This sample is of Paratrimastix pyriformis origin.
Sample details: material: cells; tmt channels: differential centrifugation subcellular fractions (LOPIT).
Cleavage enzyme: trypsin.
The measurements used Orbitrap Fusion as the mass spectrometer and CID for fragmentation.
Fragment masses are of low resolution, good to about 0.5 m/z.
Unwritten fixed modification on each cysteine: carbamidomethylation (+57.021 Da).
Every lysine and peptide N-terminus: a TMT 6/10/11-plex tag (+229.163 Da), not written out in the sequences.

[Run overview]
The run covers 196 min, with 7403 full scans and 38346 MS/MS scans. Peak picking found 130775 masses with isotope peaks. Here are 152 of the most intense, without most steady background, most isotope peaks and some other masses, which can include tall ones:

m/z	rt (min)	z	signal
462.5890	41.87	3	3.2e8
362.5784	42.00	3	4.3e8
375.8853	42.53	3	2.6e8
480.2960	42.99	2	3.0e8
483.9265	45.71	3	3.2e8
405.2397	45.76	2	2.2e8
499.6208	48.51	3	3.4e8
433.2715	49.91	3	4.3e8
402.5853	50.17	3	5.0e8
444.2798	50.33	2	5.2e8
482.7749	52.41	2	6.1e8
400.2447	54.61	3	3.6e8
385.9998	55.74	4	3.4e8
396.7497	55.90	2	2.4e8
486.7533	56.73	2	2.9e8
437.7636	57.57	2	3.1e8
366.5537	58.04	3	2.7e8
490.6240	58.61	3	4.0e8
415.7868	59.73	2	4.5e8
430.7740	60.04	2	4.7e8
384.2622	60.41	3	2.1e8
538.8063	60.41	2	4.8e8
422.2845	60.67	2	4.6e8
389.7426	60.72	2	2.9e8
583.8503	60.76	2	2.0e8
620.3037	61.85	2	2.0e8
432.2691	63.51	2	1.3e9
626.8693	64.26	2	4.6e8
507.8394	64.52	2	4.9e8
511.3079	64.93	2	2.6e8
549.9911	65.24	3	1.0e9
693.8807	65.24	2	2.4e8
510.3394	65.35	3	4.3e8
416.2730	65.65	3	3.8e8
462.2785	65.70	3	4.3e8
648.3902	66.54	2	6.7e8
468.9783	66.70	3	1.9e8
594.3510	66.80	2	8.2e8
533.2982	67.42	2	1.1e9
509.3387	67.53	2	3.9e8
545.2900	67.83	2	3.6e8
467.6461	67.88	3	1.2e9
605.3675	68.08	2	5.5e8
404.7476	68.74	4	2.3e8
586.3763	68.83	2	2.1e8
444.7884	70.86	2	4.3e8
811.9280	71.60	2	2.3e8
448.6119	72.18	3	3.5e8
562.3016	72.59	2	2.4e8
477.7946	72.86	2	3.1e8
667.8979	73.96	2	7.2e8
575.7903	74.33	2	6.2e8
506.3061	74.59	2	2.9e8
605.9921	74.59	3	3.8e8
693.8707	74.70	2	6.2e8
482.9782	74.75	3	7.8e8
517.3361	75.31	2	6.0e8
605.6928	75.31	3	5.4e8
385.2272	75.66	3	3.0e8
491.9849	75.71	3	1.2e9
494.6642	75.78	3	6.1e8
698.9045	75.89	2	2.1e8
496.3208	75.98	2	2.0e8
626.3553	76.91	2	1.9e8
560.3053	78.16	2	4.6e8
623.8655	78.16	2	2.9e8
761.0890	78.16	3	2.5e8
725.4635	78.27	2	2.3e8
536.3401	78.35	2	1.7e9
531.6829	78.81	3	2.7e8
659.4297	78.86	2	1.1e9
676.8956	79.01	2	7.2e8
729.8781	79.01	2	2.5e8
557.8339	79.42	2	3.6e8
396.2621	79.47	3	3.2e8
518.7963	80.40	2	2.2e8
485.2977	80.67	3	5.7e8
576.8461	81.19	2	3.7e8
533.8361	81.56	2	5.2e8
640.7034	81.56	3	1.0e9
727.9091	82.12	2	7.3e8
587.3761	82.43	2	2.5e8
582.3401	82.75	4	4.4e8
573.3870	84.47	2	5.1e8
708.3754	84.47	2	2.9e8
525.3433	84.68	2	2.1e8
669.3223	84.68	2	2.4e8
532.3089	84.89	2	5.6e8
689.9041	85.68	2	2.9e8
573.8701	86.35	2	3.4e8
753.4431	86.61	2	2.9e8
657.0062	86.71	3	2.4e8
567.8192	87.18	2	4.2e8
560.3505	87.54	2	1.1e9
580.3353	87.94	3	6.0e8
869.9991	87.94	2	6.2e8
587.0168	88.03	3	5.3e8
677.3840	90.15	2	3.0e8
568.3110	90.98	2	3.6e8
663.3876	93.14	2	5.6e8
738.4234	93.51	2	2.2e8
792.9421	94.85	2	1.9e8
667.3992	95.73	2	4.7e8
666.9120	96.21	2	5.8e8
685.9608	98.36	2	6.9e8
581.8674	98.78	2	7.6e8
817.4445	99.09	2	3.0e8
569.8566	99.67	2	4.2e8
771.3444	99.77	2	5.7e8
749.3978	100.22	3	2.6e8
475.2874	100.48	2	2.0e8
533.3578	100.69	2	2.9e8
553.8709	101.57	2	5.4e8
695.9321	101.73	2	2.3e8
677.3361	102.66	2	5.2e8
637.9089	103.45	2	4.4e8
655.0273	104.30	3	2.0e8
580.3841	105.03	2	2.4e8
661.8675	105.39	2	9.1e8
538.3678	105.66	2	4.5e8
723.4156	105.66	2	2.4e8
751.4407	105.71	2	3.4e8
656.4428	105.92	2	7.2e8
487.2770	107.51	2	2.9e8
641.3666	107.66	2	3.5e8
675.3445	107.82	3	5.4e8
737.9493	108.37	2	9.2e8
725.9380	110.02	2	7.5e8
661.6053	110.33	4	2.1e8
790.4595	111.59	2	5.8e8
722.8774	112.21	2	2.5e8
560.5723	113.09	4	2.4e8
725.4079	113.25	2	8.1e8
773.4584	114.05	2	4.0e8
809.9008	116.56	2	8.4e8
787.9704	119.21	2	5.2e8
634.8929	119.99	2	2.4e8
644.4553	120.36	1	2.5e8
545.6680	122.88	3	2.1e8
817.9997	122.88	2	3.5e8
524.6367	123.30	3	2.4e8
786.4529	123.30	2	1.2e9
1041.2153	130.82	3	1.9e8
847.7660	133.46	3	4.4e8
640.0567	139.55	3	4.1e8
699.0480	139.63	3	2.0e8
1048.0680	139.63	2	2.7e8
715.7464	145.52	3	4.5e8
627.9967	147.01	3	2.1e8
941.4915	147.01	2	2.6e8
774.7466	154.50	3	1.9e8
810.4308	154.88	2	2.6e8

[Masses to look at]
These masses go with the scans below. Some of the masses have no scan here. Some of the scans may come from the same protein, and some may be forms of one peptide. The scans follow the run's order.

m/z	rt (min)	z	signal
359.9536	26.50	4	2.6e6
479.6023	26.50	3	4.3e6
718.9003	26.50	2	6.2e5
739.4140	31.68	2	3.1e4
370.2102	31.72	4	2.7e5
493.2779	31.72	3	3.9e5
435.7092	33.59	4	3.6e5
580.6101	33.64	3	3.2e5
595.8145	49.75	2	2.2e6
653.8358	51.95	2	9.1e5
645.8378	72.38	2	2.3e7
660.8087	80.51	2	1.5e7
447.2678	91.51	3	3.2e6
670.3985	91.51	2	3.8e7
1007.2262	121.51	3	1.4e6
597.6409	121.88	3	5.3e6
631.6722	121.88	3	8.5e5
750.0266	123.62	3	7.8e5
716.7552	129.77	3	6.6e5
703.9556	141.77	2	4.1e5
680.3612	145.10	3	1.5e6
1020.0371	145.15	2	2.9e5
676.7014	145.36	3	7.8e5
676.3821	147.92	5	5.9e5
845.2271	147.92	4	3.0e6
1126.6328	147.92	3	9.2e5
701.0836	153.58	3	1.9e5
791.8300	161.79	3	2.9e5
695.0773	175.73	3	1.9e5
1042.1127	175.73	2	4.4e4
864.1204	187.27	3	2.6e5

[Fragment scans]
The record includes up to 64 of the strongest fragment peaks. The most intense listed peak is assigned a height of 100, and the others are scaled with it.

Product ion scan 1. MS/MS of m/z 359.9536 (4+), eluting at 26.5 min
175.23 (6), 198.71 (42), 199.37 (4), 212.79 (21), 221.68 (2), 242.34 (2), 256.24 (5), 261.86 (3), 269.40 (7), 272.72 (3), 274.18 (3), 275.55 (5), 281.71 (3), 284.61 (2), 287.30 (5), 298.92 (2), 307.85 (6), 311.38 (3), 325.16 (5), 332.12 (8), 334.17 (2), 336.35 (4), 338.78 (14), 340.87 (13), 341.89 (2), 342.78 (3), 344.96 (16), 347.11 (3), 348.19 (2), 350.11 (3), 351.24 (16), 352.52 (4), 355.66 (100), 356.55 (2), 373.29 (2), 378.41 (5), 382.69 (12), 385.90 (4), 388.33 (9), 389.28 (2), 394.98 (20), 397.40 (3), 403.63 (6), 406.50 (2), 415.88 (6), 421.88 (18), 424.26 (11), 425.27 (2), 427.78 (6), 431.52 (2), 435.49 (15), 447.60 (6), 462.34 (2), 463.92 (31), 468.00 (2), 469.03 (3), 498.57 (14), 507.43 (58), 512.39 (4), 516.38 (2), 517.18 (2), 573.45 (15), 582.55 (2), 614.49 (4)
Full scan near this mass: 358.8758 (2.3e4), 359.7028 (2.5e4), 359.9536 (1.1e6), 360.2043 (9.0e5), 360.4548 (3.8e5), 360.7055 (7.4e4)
Best match: GHSGVRPENVR [0.99]
Protein: Histidine ammonia-lyase (PAPYR_117, A0ABQ8UWS1)
Annotated peaks: 355.66 (parent-H2O^4); 507.43 (y9^2); 463.92 (y8^2); 212.79 (b2^2); 421.88 (b10^3); 435.49 (y7^2); 573.45 (b9-H2O^2); 498.57 (y9-H2O^2); 338.78 (y9^3); 424.26 (b2); 388.33 (y3); 175.23 (y1); 287.30 (b1); 614.49 (y5); 274.18 (y2); 425.27 (b2 iso1); 389.28 (y3 iso1)

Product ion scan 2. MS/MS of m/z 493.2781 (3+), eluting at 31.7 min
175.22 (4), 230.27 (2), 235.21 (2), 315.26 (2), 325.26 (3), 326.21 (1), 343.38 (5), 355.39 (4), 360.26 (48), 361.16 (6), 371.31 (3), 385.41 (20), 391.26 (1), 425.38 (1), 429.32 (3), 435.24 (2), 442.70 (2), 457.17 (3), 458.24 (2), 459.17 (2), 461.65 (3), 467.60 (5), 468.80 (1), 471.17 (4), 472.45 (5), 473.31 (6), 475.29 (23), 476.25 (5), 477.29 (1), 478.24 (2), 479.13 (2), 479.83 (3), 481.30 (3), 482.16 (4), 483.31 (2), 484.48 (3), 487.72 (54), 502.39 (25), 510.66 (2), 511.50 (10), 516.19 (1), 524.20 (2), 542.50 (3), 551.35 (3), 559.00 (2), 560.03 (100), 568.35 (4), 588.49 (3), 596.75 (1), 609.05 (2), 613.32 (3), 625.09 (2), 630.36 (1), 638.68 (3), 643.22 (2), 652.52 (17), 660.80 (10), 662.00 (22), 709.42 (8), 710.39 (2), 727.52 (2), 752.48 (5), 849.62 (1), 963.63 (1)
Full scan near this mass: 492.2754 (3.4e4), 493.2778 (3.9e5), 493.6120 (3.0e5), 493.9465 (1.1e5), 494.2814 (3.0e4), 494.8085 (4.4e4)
Best match: IQAARPHN[Deamidated]GQR [0.98]
Protein: Histidine ammonia-lyase (PAPYR_117, A0ABQ8UWS1)
Annotated peaks: 560.03 (b8^2); 487.72 (parent-H2O^3); 360.26 (y3); 502.39 (b7^2); 475.29 (y4); 385.41 (b5^2); 652.52 (b10^2); 709.42 (y6); 361.16 (y3 iso1); 476.25 (y4 iso1); 343.38 (b1); 752.48 (b5-NH3); 568.35 (y10^2); 175.22 (y1); 355.39 (y6^2); 613.32 (b4); 542.50 (b3); 588.49 (b9^2); 710.39 (y6 iso1)

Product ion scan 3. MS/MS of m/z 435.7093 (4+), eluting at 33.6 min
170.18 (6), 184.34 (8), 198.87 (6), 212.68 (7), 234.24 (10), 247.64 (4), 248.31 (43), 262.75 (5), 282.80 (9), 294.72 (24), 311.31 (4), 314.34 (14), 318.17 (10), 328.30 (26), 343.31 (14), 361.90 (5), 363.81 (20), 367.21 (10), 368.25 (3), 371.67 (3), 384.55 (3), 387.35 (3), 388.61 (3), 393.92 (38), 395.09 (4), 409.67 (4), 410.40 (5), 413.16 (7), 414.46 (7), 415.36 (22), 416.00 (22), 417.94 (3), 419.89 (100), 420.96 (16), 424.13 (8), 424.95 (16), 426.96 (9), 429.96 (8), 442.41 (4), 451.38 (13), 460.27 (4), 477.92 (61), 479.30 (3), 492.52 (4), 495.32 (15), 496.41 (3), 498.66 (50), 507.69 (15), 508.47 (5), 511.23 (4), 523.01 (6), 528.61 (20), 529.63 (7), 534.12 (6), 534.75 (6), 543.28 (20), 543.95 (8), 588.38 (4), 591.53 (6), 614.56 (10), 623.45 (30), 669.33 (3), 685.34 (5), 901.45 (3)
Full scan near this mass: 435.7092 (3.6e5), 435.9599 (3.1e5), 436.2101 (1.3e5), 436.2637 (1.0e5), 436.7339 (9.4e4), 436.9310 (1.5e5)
Best match: HGACALDTPHM[Oxidation]ER [0.99]
Protein: Histidine ammonia-lyase (PAPYR_117, A0ABQ8UWS1)
Annotated peaks: 419.89 (b6^2); 477.92 (b7^2); 248.31 (b3^2); 393.92 (y6^2); 623.45 (y10^2); 328.30 (b4^2); 294.72 (y4^2); 416.00 (y10^3); 528.61 (b8^2); 363.81 (b5^2); 543.28 (y9^2); 495.32 (b3); 507.69 (y8^2); 343.31 (y5^2); 451.38 (y7^2 or y3); 367.21 (b1); 184.34 (b1^2); 424.13 (b2); 685.34 (y5); 588.38 (y4); 368.25 (b1 iso1); 496.41 (b3 iso1); 901.45 (y7)

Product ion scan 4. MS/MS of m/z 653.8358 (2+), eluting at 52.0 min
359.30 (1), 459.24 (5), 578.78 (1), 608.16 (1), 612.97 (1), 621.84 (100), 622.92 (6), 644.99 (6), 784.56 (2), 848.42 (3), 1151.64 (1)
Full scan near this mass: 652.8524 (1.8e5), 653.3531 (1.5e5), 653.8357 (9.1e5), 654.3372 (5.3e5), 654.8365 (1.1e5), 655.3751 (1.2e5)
Best match: NDAAAM[Oxidation]EALR [0.60]
Protein: Histidine ammonia-lyase (PAPYR_117, A0ABQ8UWS1), if the peptide is right
Annotated peaks: 644.99 (parent-H2O^2); 459.24 (b2); 848.42 (y8); 359.30 (y3)

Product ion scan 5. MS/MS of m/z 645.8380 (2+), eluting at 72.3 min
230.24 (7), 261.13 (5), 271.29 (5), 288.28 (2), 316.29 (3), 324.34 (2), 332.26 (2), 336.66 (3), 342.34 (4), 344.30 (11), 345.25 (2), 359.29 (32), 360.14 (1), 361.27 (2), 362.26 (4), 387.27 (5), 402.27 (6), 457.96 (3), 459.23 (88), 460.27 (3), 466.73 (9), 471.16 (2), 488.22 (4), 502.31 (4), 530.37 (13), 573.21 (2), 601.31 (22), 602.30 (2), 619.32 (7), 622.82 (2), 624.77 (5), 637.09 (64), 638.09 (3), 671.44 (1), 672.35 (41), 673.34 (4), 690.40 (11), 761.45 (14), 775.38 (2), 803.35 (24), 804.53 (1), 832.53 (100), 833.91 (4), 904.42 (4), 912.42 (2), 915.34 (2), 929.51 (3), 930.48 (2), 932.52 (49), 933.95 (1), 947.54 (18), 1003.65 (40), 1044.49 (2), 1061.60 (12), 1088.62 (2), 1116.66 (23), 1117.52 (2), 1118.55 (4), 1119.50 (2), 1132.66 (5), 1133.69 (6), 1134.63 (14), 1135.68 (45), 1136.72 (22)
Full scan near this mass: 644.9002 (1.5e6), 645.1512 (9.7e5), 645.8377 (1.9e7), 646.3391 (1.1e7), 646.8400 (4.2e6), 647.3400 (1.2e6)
Best match: NDAAAMEALR [0.99]
Protein: Histidine ammonia-lyase (PAPYR_117, A0ABQ8UWS1)
Annotated peaks: 832.53 (y8); 459.23 (b2); 637.09 (parent-H2O^2); 932.52 (b7); 672.35 (b5); 1003.65 (b8); 359.29 (y3); 803.35 (b6); 1116.66 (b9); 601.31 (b4); 947.54 (y9); 761.45 (y7); 530.37 (b3); 344.30 (b1); 690.40 (y6); 619.32 (y5); 271.29 (y2-NH3); 342.34 (y3-NH3); 502.31 (a3); 488.22 (y4); 316.29 (a1); 929.51 (y9-H2O); 460.27 (b2 iso1); 1117.52 (b9 iso1); 288.28 (y2); 360.14 (y3 iso1); 804.53 (b6 iso1)

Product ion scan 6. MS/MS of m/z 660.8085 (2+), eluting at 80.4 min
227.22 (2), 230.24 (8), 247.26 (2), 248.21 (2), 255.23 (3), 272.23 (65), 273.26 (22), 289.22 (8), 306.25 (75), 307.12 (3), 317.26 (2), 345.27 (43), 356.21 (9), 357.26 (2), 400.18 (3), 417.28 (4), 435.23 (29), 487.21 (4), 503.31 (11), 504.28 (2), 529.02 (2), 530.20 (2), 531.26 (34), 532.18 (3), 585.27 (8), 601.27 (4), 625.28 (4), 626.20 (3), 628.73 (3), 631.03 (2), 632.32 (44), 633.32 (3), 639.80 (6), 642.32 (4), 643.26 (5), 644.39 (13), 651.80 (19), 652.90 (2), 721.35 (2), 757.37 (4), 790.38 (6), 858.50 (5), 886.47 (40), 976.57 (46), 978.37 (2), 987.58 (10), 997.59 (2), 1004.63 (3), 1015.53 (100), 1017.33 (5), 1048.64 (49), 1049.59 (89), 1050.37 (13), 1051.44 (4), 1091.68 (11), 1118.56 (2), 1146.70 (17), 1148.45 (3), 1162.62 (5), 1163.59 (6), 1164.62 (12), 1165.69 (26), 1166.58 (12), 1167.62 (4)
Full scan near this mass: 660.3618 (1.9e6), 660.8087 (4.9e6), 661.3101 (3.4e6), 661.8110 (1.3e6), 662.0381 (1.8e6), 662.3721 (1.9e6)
Best match: DWEPEEMR [0.99]
Protein: Histidine ammonia-lyase (PAPYR_117, A0ABQ8UWS1)
Annotated peaks: 1015.53 (b6); 306.25 (y2); 976.57 (y7); 632.32 (a3); 345.27 (b1); 886.47 (b5); 531.26 (b2); 435.23 (y3); 651.80 (parent-H2O^2); 1146.70 (b7); 644.39 (y5-NH3); 503.31 (a2); 987.58 (a6); 289.22 (y2-NH3); 790.38 (y6); 858.50 (a5); 417.28 (y3-H2O); 757.37 (b4); 642.32 (b3-H2O); 532.18 (b2 iso1); 317.26 (a1); 997.59 (b6-H2O); 1118.56 (a7)

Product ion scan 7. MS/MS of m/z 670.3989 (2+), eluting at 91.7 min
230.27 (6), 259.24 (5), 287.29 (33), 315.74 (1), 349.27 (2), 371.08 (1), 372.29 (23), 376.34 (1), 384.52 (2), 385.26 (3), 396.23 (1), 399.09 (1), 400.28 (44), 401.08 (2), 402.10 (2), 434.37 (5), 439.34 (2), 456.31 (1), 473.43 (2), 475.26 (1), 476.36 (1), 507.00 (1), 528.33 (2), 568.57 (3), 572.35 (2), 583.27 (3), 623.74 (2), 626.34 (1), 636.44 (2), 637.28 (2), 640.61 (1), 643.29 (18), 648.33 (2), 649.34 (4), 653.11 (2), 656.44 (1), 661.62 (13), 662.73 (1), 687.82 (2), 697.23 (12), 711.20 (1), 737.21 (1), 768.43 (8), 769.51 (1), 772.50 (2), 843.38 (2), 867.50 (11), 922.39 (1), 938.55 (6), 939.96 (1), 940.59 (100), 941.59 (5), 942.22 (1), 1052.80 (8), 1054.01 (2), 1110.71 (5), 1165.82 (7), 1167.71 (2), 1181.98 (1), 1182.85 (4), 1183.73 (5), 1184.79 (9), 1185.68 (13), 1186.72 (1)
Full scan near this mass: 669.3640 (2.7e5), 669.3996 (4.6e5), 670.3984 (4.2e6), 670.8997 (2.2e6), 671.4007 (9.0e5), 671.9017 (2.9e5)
Best match: GIPAEAVANLR [0.99]
Protein: Histidine ammonia-lyase (PAPYR_117, A0ABQ8UWS1)
Annotated peaks: 940.59 (y9); 400.28 (b2); 287.29 (b1); 372.29 (a2); 643.29 (y6); 661.62 (parent-H2O^2); 697.23 (b5); 867.50 (b7); 768.43 (b6); 1052.80 (b9); 1165.82 (b10); 938.55 (b8); 259.24 (a1); 941.59 (y9 iso1); 568.57 (b4); 385.26 (y3-NH3); 843.38 (y8); 473.43 (y4); 572.35 (y5); 769.51 (b6 iso1)

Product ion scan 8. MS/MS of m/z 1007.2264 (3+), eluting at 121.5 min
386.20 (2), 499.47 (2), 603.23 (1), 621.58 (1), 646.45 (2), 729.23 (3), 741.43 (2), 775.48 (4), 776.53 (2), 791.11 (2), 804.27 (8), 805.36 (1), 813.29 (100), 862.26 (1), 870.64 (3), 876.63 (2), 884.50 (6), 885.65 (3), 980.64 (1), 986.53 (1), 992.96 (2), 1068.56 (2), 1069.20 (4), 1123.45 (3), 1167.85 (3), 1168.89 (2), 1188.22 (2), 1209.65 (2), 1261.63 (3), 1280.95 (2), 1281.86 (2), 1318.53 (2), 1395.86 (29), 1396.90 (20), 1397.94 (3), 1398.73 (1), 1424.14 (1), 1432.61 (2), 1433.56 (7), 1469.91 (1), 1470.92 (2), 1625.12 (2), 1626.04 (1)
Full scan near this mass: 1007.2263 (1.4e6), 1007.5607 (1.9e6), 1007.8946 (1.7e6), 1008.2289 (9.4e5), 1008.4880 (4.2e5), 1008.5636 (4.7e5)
Best match: GVIFETQYIDPATNKPLATVGGGGR [0.99]
Protein: Histidine ammonia-lyase (PAPYR_117, A0ABQ8UWS1)
Annotated peaks: 813.29 (y15^2); 1395.86 (b10); 1396.90 (b10 iso1); 804.27 (y15-H2O^2); 884.50 (y10); 775.48 (b5); 1167.85 (b8); 870.64 (y16^2); 729.23 (y13^2); 1123.45 (y20^2); 885.65 (y10 iso1); 1261.63 (y22^2); 1280.95 (b9); 499.47 (b3); 1168.89 (b8 iso1); 1209.65 (b18^2); 1625.12 (y15); 776.53 (b5 iso1); 1281.86 (b9 iso1); 1626.04 (y15 iso1)

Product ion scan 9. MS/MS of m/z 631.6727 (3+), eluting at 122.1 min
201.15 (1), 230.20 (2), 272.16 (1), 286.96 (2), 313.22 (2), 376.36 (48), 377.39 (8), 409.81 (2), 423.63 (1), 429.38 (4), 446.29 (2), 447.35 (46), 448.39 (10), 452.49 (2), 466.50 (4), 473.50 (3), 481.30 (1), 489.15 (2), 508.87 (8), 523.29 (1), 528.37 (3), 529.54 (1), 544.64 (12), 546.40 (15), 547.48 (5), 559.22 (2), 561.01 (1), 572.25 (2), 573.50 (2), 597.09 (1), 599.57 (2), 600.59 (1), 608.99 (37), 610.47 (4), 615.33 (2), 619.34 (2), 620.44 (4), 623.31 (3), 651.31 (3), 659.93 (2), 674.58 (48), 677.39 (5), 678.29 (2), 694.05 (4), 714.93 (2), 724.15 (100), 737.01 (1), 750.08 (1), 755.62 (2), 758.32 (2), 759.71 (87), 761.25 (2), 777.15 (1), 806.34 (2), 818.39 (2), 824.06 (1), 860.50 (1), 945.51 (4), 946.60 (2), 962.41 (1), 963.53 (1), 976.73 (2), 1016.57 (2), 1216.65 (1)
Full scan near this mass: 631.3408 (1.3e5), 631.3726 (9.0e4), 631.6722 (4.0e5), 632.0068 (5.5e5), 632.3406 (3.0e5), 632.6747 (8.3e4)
Best match: M[Oxidation]PWEGVAAEMVAK [0.99]
Protein: Histidine ammonia-lyase (PAPYR_117, A0ABQ8UWS1)
Annotated peaks: 724.15 (b11^2); 759.71 (b12^2); 674.58 (b10^2); 376.36 (y1); 447.35 (y2); 608.99 (b9^2); 546.40 (y3); 544.64 (b8^2 or y9-NH3^2); 448.39 (y2 iso1); 508.87 (b7^2); 677.39 (y4); 547.48 (y3 iso1); 429.38 (y2-H2O); 945.51 (b6); 473.50 (b6^2); 528.37 (y3-H2O); 1016.57 (b7); 946.60 (b6 iso1); 678.29 (y4 iso1); 529.54 (y3-H2O iso1)

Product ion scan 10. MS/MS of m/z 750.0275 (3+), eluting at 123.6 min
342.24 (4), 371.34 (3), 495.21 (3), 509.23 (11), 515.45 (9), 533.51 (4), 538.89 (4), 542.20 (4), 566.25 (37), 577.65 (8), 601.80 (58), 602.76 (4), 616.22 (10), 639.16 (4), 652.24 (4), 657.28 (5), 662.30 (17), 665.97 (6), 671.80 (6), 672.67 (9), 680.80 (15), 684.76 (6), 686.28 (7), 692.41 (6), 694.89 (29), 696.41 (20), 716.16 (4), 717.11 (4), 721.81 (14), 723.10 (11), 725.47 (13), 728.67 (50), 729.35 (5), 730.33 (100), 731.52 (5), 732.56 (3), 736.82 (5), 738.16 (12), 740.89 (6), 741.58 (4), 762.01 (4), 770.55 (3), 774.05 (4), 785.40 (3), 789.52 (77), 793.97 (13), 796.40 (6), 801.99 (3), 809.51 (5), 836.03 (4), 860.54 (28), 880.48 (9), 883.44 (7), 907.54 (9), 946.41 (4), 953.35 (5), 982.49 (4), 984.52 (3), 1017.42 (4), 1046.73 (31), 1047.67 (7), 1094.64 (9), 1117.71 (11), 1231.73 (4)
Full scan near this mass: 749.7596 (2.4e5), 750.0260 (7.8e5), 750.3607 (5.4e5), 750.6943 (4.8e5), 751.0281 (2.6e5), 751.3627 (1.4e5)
Best match: MWDFAHNAWAPAADIM[Oxidation]R [0.99]
Protein: Histidine ammonia-lyase (PAPYR_117, A0ABQ8UWS1)
Annotated peaks: 730.33 (b10^2); 789.52 (y7); 601.80 (b8^2); 566.25 (b7^2); 1046.73 (y9); 694.89 (b9^2); 860.54 (y8); 662.30 (b3); 721.81 (b10-H2O^2 or b10-NH3^2); 793.97 (y14^2); 509.23 (b6^2); 1117.71 (y10); 616.22 (y11^2); 907.54 (b14^2); 880.48 (b5); 1047.67 (y9 iso1); 692.41 (y6); 809.51 (b4); 1231.73 (y11)

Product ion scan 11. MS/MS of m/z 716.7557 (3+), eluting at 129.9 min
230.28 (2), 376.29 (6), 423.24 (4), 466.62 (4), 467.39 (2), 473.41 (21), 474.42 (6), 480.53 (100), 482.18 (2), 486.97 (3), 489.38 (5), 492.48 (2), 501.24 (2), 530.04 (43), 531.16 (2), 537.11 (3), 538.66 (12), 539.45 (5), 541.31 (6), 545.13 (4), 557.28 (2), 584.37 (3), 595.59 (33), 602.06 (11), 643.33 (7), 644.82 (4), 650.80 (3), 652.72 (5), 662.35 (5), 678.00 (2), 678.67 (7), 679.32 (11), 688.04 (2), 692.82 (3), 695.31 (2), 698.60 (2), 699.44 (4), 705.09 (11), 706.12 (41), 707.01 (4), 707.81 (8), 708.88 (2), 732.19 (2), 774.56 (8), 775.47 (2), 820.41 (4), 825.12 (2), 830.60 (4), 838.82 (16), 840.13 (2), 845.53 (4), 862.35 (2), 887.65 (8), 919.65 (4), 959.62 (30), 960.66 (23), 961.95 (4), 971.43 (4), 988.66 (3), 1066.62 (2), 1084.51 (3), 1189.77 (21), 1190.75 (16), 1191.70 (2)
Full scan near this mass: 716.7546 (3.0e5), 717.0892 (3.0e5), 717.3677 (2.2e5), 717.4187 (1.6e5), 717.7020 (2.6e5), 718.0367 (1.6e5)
Best match: M[Oxidation]VNAALSSGLPPYLIK [0.99]
Protein: Histidine ammonia-lyase (PAPYR_117, A0ABQ8UWS1)
Annotated peaks: 480.53 (y6^2); 530.04 (b9-H2O^2); 595.59 (b10^2); 959.62 (y6); 960.66 (y6 iso1); 1189.77 (b10); 1190.75 (b10 iso1); 538.66 (b9^2); 376.29 (y1); 489.38 (y2); 830.60 (b14^2)

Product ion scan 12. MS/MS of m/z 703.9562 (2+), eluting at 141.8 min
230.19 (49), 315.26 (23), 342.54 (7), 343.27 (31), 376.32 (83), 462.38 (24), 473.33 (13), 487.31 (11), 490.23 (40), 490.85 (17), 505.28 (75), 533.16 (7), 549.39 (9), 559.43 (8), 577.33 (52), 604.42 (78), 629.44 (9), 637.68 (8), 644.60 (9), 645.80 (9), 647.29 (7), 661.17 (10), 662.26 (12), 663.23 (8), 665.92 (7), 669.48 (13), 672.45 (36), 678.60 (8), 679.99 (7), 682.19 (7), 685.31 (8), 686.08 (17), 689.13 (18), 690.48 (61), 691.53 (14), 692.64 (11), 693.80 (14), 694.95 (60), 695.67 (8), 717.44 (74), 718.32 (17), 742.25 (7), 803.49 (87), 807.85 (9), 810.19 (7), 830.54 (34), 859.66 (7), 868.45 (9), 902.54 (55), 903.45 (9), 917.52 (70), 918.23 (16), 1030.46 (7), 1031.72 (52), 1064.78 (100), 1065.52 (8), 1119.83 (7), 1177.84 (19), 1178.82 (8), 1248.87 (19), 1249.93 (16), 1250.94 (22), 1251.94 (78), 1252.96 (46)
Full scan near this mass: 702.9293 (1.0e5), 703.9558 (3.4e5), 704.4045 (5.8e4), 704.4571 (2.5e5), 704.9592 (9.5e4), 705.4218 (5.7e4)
Best match: LFSLLVEK [0.99]
Protein: Histidine ammonia-lyase (PAPYR_117, A0ABQ8UWS1)
Annotated peaks: 1064.78 (y7); 803.49 (b5); 376.32 (y1); 604.42 (y3); 505.28 (y2); 717.44 (y4); 917.52 (y6); 690.48 (b4); 694.95 (parent-H2O^2); 902.54 (b6); 577.33 (b3); 1031.72 (b7); 490.23 (b2); 672.45 (b4-H2O); 830.54 (y5); 343.27 (b1); 462.38 (a2); 315.26 (a1); 718.32 (y4 iso1); 691.53 (b4 iso1); 487.31 (y2-H2O); 549.39 (a3); 903.45 (b6 iso1); 559.43 (b3-H2O)

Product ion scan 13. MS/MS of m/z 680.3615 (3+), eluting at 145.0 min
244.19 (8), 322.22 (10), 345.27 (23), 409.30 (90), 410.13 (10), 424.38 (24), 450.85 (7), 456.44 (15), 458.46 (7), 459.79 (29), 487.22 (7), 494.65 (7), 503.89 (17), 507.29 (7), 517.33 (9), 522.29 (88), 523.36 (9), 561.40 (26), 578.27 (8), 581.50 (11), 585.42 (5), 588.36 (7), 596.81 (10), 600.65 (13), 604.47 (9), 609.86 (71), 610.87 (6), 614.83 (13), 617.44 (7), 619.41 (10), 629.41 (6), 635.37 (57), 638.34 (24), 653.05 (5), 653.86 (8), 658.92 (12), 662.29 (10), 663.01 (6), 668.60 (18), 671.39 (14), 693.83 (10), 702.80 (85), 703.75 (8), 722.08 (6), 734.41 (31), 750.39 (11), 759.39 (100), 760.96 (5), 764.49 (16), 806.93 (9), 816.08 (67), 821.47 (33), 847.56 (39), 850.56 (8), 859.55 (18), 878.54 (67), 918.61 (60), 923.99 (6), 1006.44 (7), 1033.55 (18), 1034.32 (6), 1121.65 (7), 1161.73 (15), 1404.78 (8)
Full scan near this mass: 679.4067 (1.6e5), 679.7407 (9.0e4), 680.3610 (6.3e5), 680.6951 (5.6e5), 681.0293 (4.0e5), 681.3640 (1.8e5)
Best match: LIYDLADQGGEILSM[Oxidation]R [0.99]
Protein: Histidine ammonia-lyase (PAPYR_117, A0ABQ8UWS1)
Annotated peaks: 759.39 (b12^2); 409.30 (y3); 522.29 (y4); 702.80 (b11^2); 609.86 (b9^2); 816.08 (b13^2); 878.54 (y8); 918.61 (b6); 635.37 (y5); 847.56 (b5); 821.47 (y7); 734.41 (b4); 459.79 (b6^2); 561.40 (y10^2); 424.38 (b5^2); 638.34 (b10^2); 1033.55 (b7); 859.55 (b14^2); 503.89 (y9^2); 764.49 (y6); 1161.73 (b8); 456.44 (b2); 581.50 (b8^2); 750.39 (b12-H2O^2); 619.41 (b3); 693.83 (b11-H2O^2); 410.13 (y3 iso1); 322.22 (y2); 596.81 (y11^2); 517.33 (b7^2); 523.36 (y4 iso1); 806.93 (b13-H2O^2); 1404.78 (b11); 850.56 (b14-H2O^2); 1121.65 (y10); 1006.44 (y9); 617.44 (y5-H2O); 629.41 (b10-H2O^2); 923.99 (b15-H2O^2)

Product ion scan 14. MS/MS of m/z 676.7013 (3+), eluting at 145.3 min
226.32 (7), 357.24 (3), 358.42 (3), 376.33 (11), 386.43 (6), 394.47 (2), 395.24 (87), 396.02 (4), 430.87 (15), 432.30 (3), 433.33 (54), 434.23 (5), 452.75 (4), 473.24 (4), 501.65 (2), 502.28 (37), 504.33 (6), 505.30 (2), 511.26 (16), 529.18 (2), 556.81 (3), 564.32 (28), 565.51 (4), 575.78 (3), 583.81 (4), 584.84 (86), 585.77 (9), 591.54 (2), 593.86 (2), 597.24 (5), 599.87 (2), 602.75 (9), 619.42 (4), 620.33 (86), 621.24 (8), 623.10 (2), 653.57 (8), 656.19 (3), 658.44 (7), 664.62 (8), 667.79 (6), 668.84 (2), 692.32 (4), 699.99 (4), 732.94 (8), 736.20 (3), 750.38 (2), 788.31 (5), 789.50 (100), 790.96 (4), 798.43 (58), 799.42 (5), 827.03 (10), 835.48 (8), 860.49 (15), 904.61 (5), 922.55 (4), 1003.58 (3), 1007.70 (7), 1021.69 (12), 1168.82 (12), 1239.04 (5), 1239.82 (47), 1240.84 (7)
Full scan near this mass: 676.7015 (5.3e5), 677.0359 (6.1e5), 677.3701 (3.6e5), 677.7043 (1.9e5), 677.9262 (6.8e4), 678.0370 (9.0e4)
Best match: YDDLVSVFAPQMGK [0.99]
Protein: Histidine ammonia-lyase (PAPYR_117, A0ABQ8UWS1)
Annotated peaks: 789.50 (y5); 395.24 (y5^2); 620.33 (b9^2); 584.84 (b8^2); 798.43 (b12^2); 433.33 (y2); 1239.82 (b9); 502.28 (b7-H2O^2); 564.32 (y3); 511.26 (b7^2); 860.49 (y6); 430.87 (y6^2); 1168.82 (b8); 1021.69 (b7); 376.33 (y1); 827.03 (b13^2); 732.94 (b11^2); 835.48 (b5); 1007.70 (y7); 1240.84 (b9 iso1); 504.33 (y7^2); 904.61 (b6-H2O); 434.23 (y2 iso1); 692.32 (y4); 565.51 (y3 iso1); 922.55 (b6); 1003.58 (b7-H2O)

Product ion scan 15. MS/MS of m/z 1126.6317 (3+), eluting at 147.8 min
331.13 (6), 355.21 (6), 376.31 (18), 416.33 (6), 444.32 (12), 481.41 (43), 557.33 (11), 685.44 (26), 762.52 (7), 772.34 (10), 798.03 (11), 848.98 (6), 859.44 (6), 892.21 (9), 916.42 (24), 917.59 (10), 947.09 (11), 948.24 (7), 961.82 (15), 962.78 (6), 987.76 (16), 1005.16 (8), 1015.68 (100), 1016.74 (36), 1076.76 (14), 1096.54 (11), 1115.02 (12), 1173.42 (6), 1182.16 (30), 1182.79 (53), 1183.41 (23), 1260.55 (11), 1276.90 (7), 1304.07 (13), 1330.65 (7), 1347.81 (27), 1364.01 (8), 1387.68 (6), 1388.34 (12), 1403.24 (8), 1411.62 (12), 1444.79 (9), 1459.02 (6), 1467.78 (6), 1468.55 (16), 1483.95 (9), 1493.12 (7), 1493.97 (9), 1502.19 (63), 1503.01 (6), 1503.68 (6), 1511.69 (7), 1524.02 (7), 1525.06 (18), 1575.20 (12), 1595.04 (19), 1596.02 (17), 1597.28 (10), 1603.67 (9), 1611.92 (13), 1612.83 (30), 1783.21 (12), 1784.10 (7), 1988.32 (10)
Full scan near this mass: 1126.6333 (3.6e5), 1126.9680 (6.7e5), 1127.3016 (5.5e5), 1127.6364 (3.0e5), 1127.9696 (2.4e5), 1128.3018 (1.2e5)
Best match: TILQSSGVPQELLSTACSSIDKLDK [0.99]
Protein: Histidine ammonia-lyase (PAPYR_117, A0ABQ8UWS1)
Annotated peaks: 1015.68 (b8); 1502.19 (b24^2); 481.41 (y4^2); 1016.74 (b8 iso1); 1182.16 (y17^2); 685.44 (b4); 916.42 (b7); 1595.04 (y10); 376.31 (y1); 987.76 (a8); 961.82 (y4); 1076.76 (y5); 1304.07 (y20^2); 444.32 (b2); 1783.21 (y12); 1411.62 (y22^2); 1260.55 (y19^2); 557.33 (b3); 798.03 (y10^2); 772.34 (b5); 917.59 (b7 iso1); 1444.79 (b23^2); 892.21 (y12^2); 1364.01 (y8); 1005.16 (y14^2); 1493.12 (b24-H2O^2); 1276.90 (y7); 762.52 (y9^2); 1524.02 (y9); 1467.78 (y23^2); 1173.42 (y17-H2O^2); 331.13 (b1); 1387.68 (b22^2); 859.44 (b6); 416.33 (a2); 1459.02 (y23-H2O^2); 962.78 (y4 iso1)

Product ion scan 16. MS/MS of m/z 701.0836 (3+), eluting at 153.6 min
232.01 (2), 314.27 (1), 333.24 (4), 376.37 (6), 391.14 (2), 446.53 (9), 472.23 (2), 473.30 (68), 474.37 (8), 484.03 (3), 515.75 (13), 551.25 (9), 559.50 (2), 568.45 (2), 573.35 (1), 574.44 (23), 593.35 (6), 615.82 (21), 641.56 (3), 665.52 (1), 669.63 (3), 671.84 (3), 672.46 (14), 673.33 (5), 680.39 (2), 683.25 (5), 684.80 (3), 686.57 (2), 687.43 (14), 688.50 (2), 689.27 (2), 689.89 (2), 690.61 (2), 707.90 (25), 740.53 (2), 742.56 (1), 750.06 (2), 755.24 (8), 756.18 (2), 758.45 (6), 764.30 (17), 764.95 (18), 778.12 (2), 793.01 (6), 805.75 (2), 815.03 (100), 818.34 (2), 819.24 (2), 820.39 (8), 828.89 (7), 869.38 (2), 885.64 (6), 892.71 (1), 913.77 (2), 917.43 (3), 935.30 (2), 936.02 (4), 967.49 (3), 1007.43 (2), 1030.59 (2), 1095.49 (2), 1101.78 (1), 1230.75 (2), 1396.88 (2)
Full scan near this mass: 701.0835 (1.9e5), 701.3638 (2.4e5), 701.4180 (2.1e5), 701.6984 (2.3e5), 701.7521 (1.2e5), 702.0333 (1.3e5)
Best match: IATCEILAELAITPK [0.99]
Protein: Histidine ammonia-lyase (PAPYR_117, A0ABQ8UWS1)
Annotated peaks: 815.03 (b13^2); 473.30 (y2); 707.90 (b11^2); 574.44 (y3); 615.82 (b9^2); 764.30 (b12^2); 672.46 (b10^2); 687.43 (y4); 515.75 (b7^2); 551.25 (b8^2); 474.37 (y2 iso1); 593.35 (y9^2); 758.45 (y5); 376.37 (y1); 917.43 (b6); 669.63 (y4-H2O); 688.50 (y4 iso1)

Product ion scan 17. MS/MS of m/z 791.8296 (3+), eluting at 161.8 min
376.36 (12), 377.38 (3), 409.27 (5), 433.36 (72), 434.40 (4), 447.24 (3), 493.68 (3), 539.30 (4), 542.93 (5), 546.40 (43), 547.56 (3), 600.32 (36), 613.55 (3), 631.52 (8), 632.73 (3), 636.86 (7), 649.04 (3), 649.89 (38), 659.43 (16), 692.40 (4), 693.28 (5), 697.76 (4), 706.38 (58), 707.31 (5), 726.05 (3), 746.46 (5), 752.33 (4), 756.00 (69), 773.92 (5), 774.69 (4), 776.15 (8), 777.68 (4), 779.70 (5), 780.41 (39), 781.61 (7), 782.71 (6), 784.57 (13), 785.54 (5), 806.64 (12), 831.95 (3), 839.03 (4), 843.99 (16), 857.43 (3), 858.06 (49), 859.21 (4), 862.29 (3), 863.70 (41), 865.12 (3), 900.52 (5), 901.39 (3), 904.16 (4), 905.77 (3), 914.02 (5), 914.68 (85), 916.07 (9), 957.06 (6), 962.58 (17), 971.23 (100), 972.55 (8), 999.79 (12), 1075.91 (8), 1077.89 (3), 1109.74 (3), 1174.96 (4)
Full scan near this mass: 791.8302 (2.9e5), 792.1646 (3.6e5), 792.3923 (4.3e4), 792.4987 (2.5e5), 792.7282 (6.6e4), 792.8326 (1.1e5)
Best match: TKEPVADVLVGFLLGK [0.99]
Protein: Histidine ammonia-lyase (PAPYR_117, A0ABQ8UWS1)
Annotated peaks: 971.23 (b14^2); 914.68 (b4 or b13^2); 433.36 (y2); 756.00 (b10^2); 706.38 (b9^2); 858.06 (b12^2); 546.40 (y3); 863.70 (y6); 649.89 (b8^2); 600.32 (b7^2); 962.58 (y7); 659.43 (y4); 843.99 (y14^2); 784.57 (b11^2); 376.36 (y1); 806.64 (y5); 999.79 (b15^2); 1075.91 (y8); 434.40 (y2 iso1); 1174.96 (y9); 377.38 (y1 iso1); 547.56 (y3 iso1)

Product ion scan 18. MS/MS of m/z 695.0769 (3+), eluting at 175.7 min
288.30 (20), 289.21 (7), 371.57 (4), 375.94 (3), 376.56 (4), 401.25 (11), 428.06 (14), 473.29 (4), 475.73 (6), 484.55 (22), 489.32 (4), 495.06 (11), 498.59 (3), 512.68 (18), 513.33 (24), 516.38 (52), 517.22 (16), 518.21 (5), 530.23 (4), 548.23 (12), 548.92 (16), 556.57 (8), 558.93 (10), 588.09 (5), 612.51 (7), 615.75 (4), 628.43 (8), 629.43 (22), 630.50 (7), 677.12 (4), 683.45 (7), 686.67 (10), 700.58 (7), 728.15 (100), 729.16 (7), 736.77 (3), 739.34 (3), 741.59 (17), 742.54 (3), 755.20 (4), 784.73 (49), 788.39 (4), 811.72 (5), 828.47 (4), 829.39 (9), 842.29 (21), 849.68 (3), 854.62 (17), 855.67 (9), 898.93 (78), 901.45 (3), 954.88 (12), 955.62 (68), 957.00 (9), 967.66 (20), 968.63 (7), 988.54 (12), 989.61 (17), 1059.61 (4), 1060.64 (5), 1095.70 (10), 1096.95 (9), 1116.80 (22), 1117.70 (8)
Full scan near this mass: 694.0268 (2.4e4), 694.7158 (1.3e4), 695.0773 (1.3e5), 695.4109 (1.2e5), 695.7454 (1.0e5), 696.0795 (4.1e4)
Best match: VVALELLGACQALDILR [0.99]
Protein: Histidine ammonia-lyase (PAPYR_117, A0ABQ8UWS1)
Annotated peaks: 728.15 (b12^2); 898.93 (b15^2); 516.38 (y4); 784.73 (b13^2); 513.33 (b8^2); 484.55 (b7^2); 629.43 (y5); 842.29 (b14^2); 967.66 (b7); 288.30 (y2); 854.62 (b6); 741.59 (b5); 517.22 (y4 iso1); 428.06 (b6^2); 988.54 (y8); 495.06 (y8^2); 401.25 (y3); 558.93 (y10^2); 1095.70 (b9); 855.67 (b6 iso1); 628.43 (b10^2); 968.63 (b7 iso1); 612.51 (b4); 700.58 (y6); 630.50 (y5 iso1); 530.23 (y9^2); 1059.61 (y9); 742.54 (b5 iso1)

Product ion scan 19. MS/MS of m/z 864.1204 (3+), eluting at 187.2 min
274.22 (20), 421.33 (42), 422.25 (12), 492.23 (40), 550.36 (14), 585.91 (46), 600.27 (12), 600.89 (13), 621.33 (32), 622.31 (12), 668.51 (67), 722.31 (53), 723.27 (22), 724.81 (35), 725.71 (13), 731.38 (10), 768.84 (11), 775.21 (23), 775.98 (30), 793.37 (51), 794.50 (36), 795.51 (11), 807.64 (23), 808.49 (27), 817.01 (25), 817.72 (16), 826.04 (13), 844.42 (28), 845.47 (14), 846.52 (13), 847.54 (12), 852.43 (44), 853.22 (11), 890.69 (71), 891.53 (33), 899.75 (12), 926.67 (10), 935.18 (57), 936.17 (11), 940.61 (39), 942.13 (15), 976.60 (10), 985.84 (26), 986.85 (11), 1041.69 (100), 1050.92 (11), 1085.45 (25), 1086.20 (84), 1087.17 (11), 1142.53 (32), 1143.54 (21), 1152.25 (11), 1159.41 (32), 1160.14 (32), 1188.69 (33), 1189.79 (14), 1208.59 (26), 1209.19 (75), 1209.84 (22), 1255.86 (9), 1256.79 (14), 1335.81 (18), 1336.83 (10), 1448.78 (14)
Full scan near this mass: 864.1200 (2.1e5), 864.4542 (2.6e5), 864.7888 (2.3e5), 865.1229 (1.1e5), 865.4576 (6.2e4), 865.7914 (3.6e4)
Best match: EGLAMIN[Deamidated]GTAFITTFATEAFVR [0.80]
Protein: Histidine ammonia-lyase (PAPYR_117, A0ABQ8UWS1), if the peptide is right
Annotated peaks: 890.69 (b15-H2O^2); 668.51 (b11^2); 935.18 (b16^2); 722.31 (y6); 793.37 (y7); 421.33 (y3); 492.23 (y4); 940.61 (y8); 724.81 (b12^2); 1188.69 (b10); 1142.53 (y10); 621.33 (y5); 1159.41 (b20^2); 844.42 (b6); 985.84 (b17^2); 1208.59 (b21^2); 1085.45 (b19^2); 723.27 (y6 iso1); 1143.54 (y10 iso1); 274.22 (y2); 845.47 (b6 iso1); 1448.78 (b12); 1189.79 (b10 iso1); 826.04 (b14^2); 622.31 (y5 iso1); 899.75 (b15^2); 600.27 (b4); 422.25 (y3 iso1); 731.38 (b5); 976.60 (b17-H2O^2)

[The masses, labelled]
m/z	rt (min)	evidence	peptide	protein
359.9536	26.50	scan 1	GHSGVRPENVR	Histidine ammonia-lyase (A0ABQ8UWS1)
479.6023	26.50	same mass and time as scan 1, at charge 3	GHSGVRPENVR	Histidine ammonia-lyase (A0ABQ8UWS1)
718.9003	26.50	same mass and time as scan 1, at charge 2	GHSGVRPENVR	Histidine ammonia-lyase (A0ABQ8UWS1)
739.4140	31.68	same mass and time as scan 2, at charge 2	IQAARPHN[Deamidated]GQR	Histidine ammonia-lyase (A0ABQ8UWS1)
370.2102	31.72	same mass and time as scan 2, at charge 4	IQAARPHN[Deamidated]GQR	Histidine ammonia-lyase (A0ABQ8UWS1)
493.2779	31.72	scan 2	IQAARPHN[Deamidated]GQR	Histidine ammonia-lyase (A0ABQ8UWS1)
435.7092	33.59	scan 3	HGACALDTPHM[Oxidation]ER	Histidine ammonia-lyase (A0ABQ8UWS1)
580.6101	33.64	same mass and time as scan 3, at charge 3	HGACALDTPHM[Oxidation]ER	Histidine ammonia-lyase (A0ABQ8UWS1)
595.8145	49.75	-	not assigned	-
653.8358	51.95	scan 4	NDAAAM[Oxidation]EALR (uncertain)	Histidine ammonia-lyase (A0ABQ8UWS1), if the peptide is right
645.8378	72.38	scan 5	NDAAAMEALR	Histidine ammonia-lyase (A0ABQ8UWS1)
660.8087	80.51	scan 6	DWEPEEMR	Histidine ammonia-lyase (A0ABQ8UWS1)
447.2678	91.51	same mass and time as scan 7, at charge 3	GIPAEAVANLR	Histidine ammonia-lyase (A0ABQ8UWS1)
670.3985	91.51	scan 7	GIPAEAVANLR	Histidine ammonia-lyase (A0ABQ8UWS1)
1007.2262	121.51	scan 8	GVIFETQYIDPATNKPLATVGGGGR	Histidine ammonia-lyase (A0ABQ8UWS1)
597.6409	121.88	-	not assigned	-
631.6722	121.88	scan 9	M[Oxidation]PWEGVAAEMVAK	Histidine ammonia-lyase (A0ABQ8UWS1)
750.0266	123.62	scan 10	MWDFAHNAWAPAADIM[Oxidation]R	Histidine ammonia-lyase (A0ABQ8UWS1)
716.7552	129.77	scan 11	M[Oxidation]VNAALSSGLPPYLIK	Histidine ammonia-lyase (A0ABQ8UWS1)
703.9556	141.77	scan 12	LFSLLVEK	Histidine ammonia-lyase (A0ABQ8UWS1)
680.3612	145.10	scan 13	LIYDLADQGGEILSM[Oxidation]R	Histidine ammonia-lyase (A0ABQ8UWS1)
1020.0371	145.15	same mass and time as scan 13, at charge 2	LIYDLADQGGEILSM[Oxidation]R	Histidine ammonia-lyase (A0ABQ8UWS1)
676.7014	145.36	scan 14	YDDLVSVFAPQMGK	Histidine ammonia-lyase (A0ABQ8UWS1)
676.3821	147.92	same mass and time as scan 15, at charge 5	TILQSSGVPQELLSTACSSIDKLDK	Histidine ammonia-lyase (A0ABQ8UWS1)
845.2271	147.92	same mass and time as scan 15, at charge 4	TILQSSGVPQELLSTACSSIDKLDK	Histidine ammonia-lyase (A0ABQ8UWS1)
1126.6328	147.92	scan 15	TILQSSGVPQELLSTACSSIDKLDK	Histidine ammonia-lyase (A0ABQ8UWS1)
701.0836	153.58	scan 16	IATCEILAELAITPK	Histidine ammonia-lyase (A0ABQ8UWS1)
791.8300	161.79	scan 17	TKEPVADVLVGFLLGK	Histidine ammonia-lyase (A0ABQ8UWS1)
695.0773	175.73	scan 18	VVALELLGACQALDILR	Histidine ammonia-lyase (A0ABQ8UWS1)
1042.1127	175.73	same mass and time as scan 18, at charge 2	VVALELLGACQALDILR	Histidine ammonia-lyase (A0ABQ8UWS1)
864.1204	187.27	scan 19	EGLAMIN[Deamidated]GTAFITTFATEAFVR (uncertain)	Histidine ammonia-lyase (A0ABQ8UWS1), if the peptide is right

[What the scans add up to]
- Scans 1, 2, 3, 5, 6, 7, 8, 9, 10, 11, 12, 13, 14, 15, 16, 17 and 18: 17 peptides of Histidine ammonia-lyase (PAPYR_117, A0ABQ8UWS1). These scans cover residues 117-127, 169-185, 249-259, 356-371, 437-453, 599-606, 622-634, 649-664, 727-741, 754-802, 828-837, 870-908, 921-928 and 931-946 of its 1063 residues. Scans 4 and 19 may belong here too.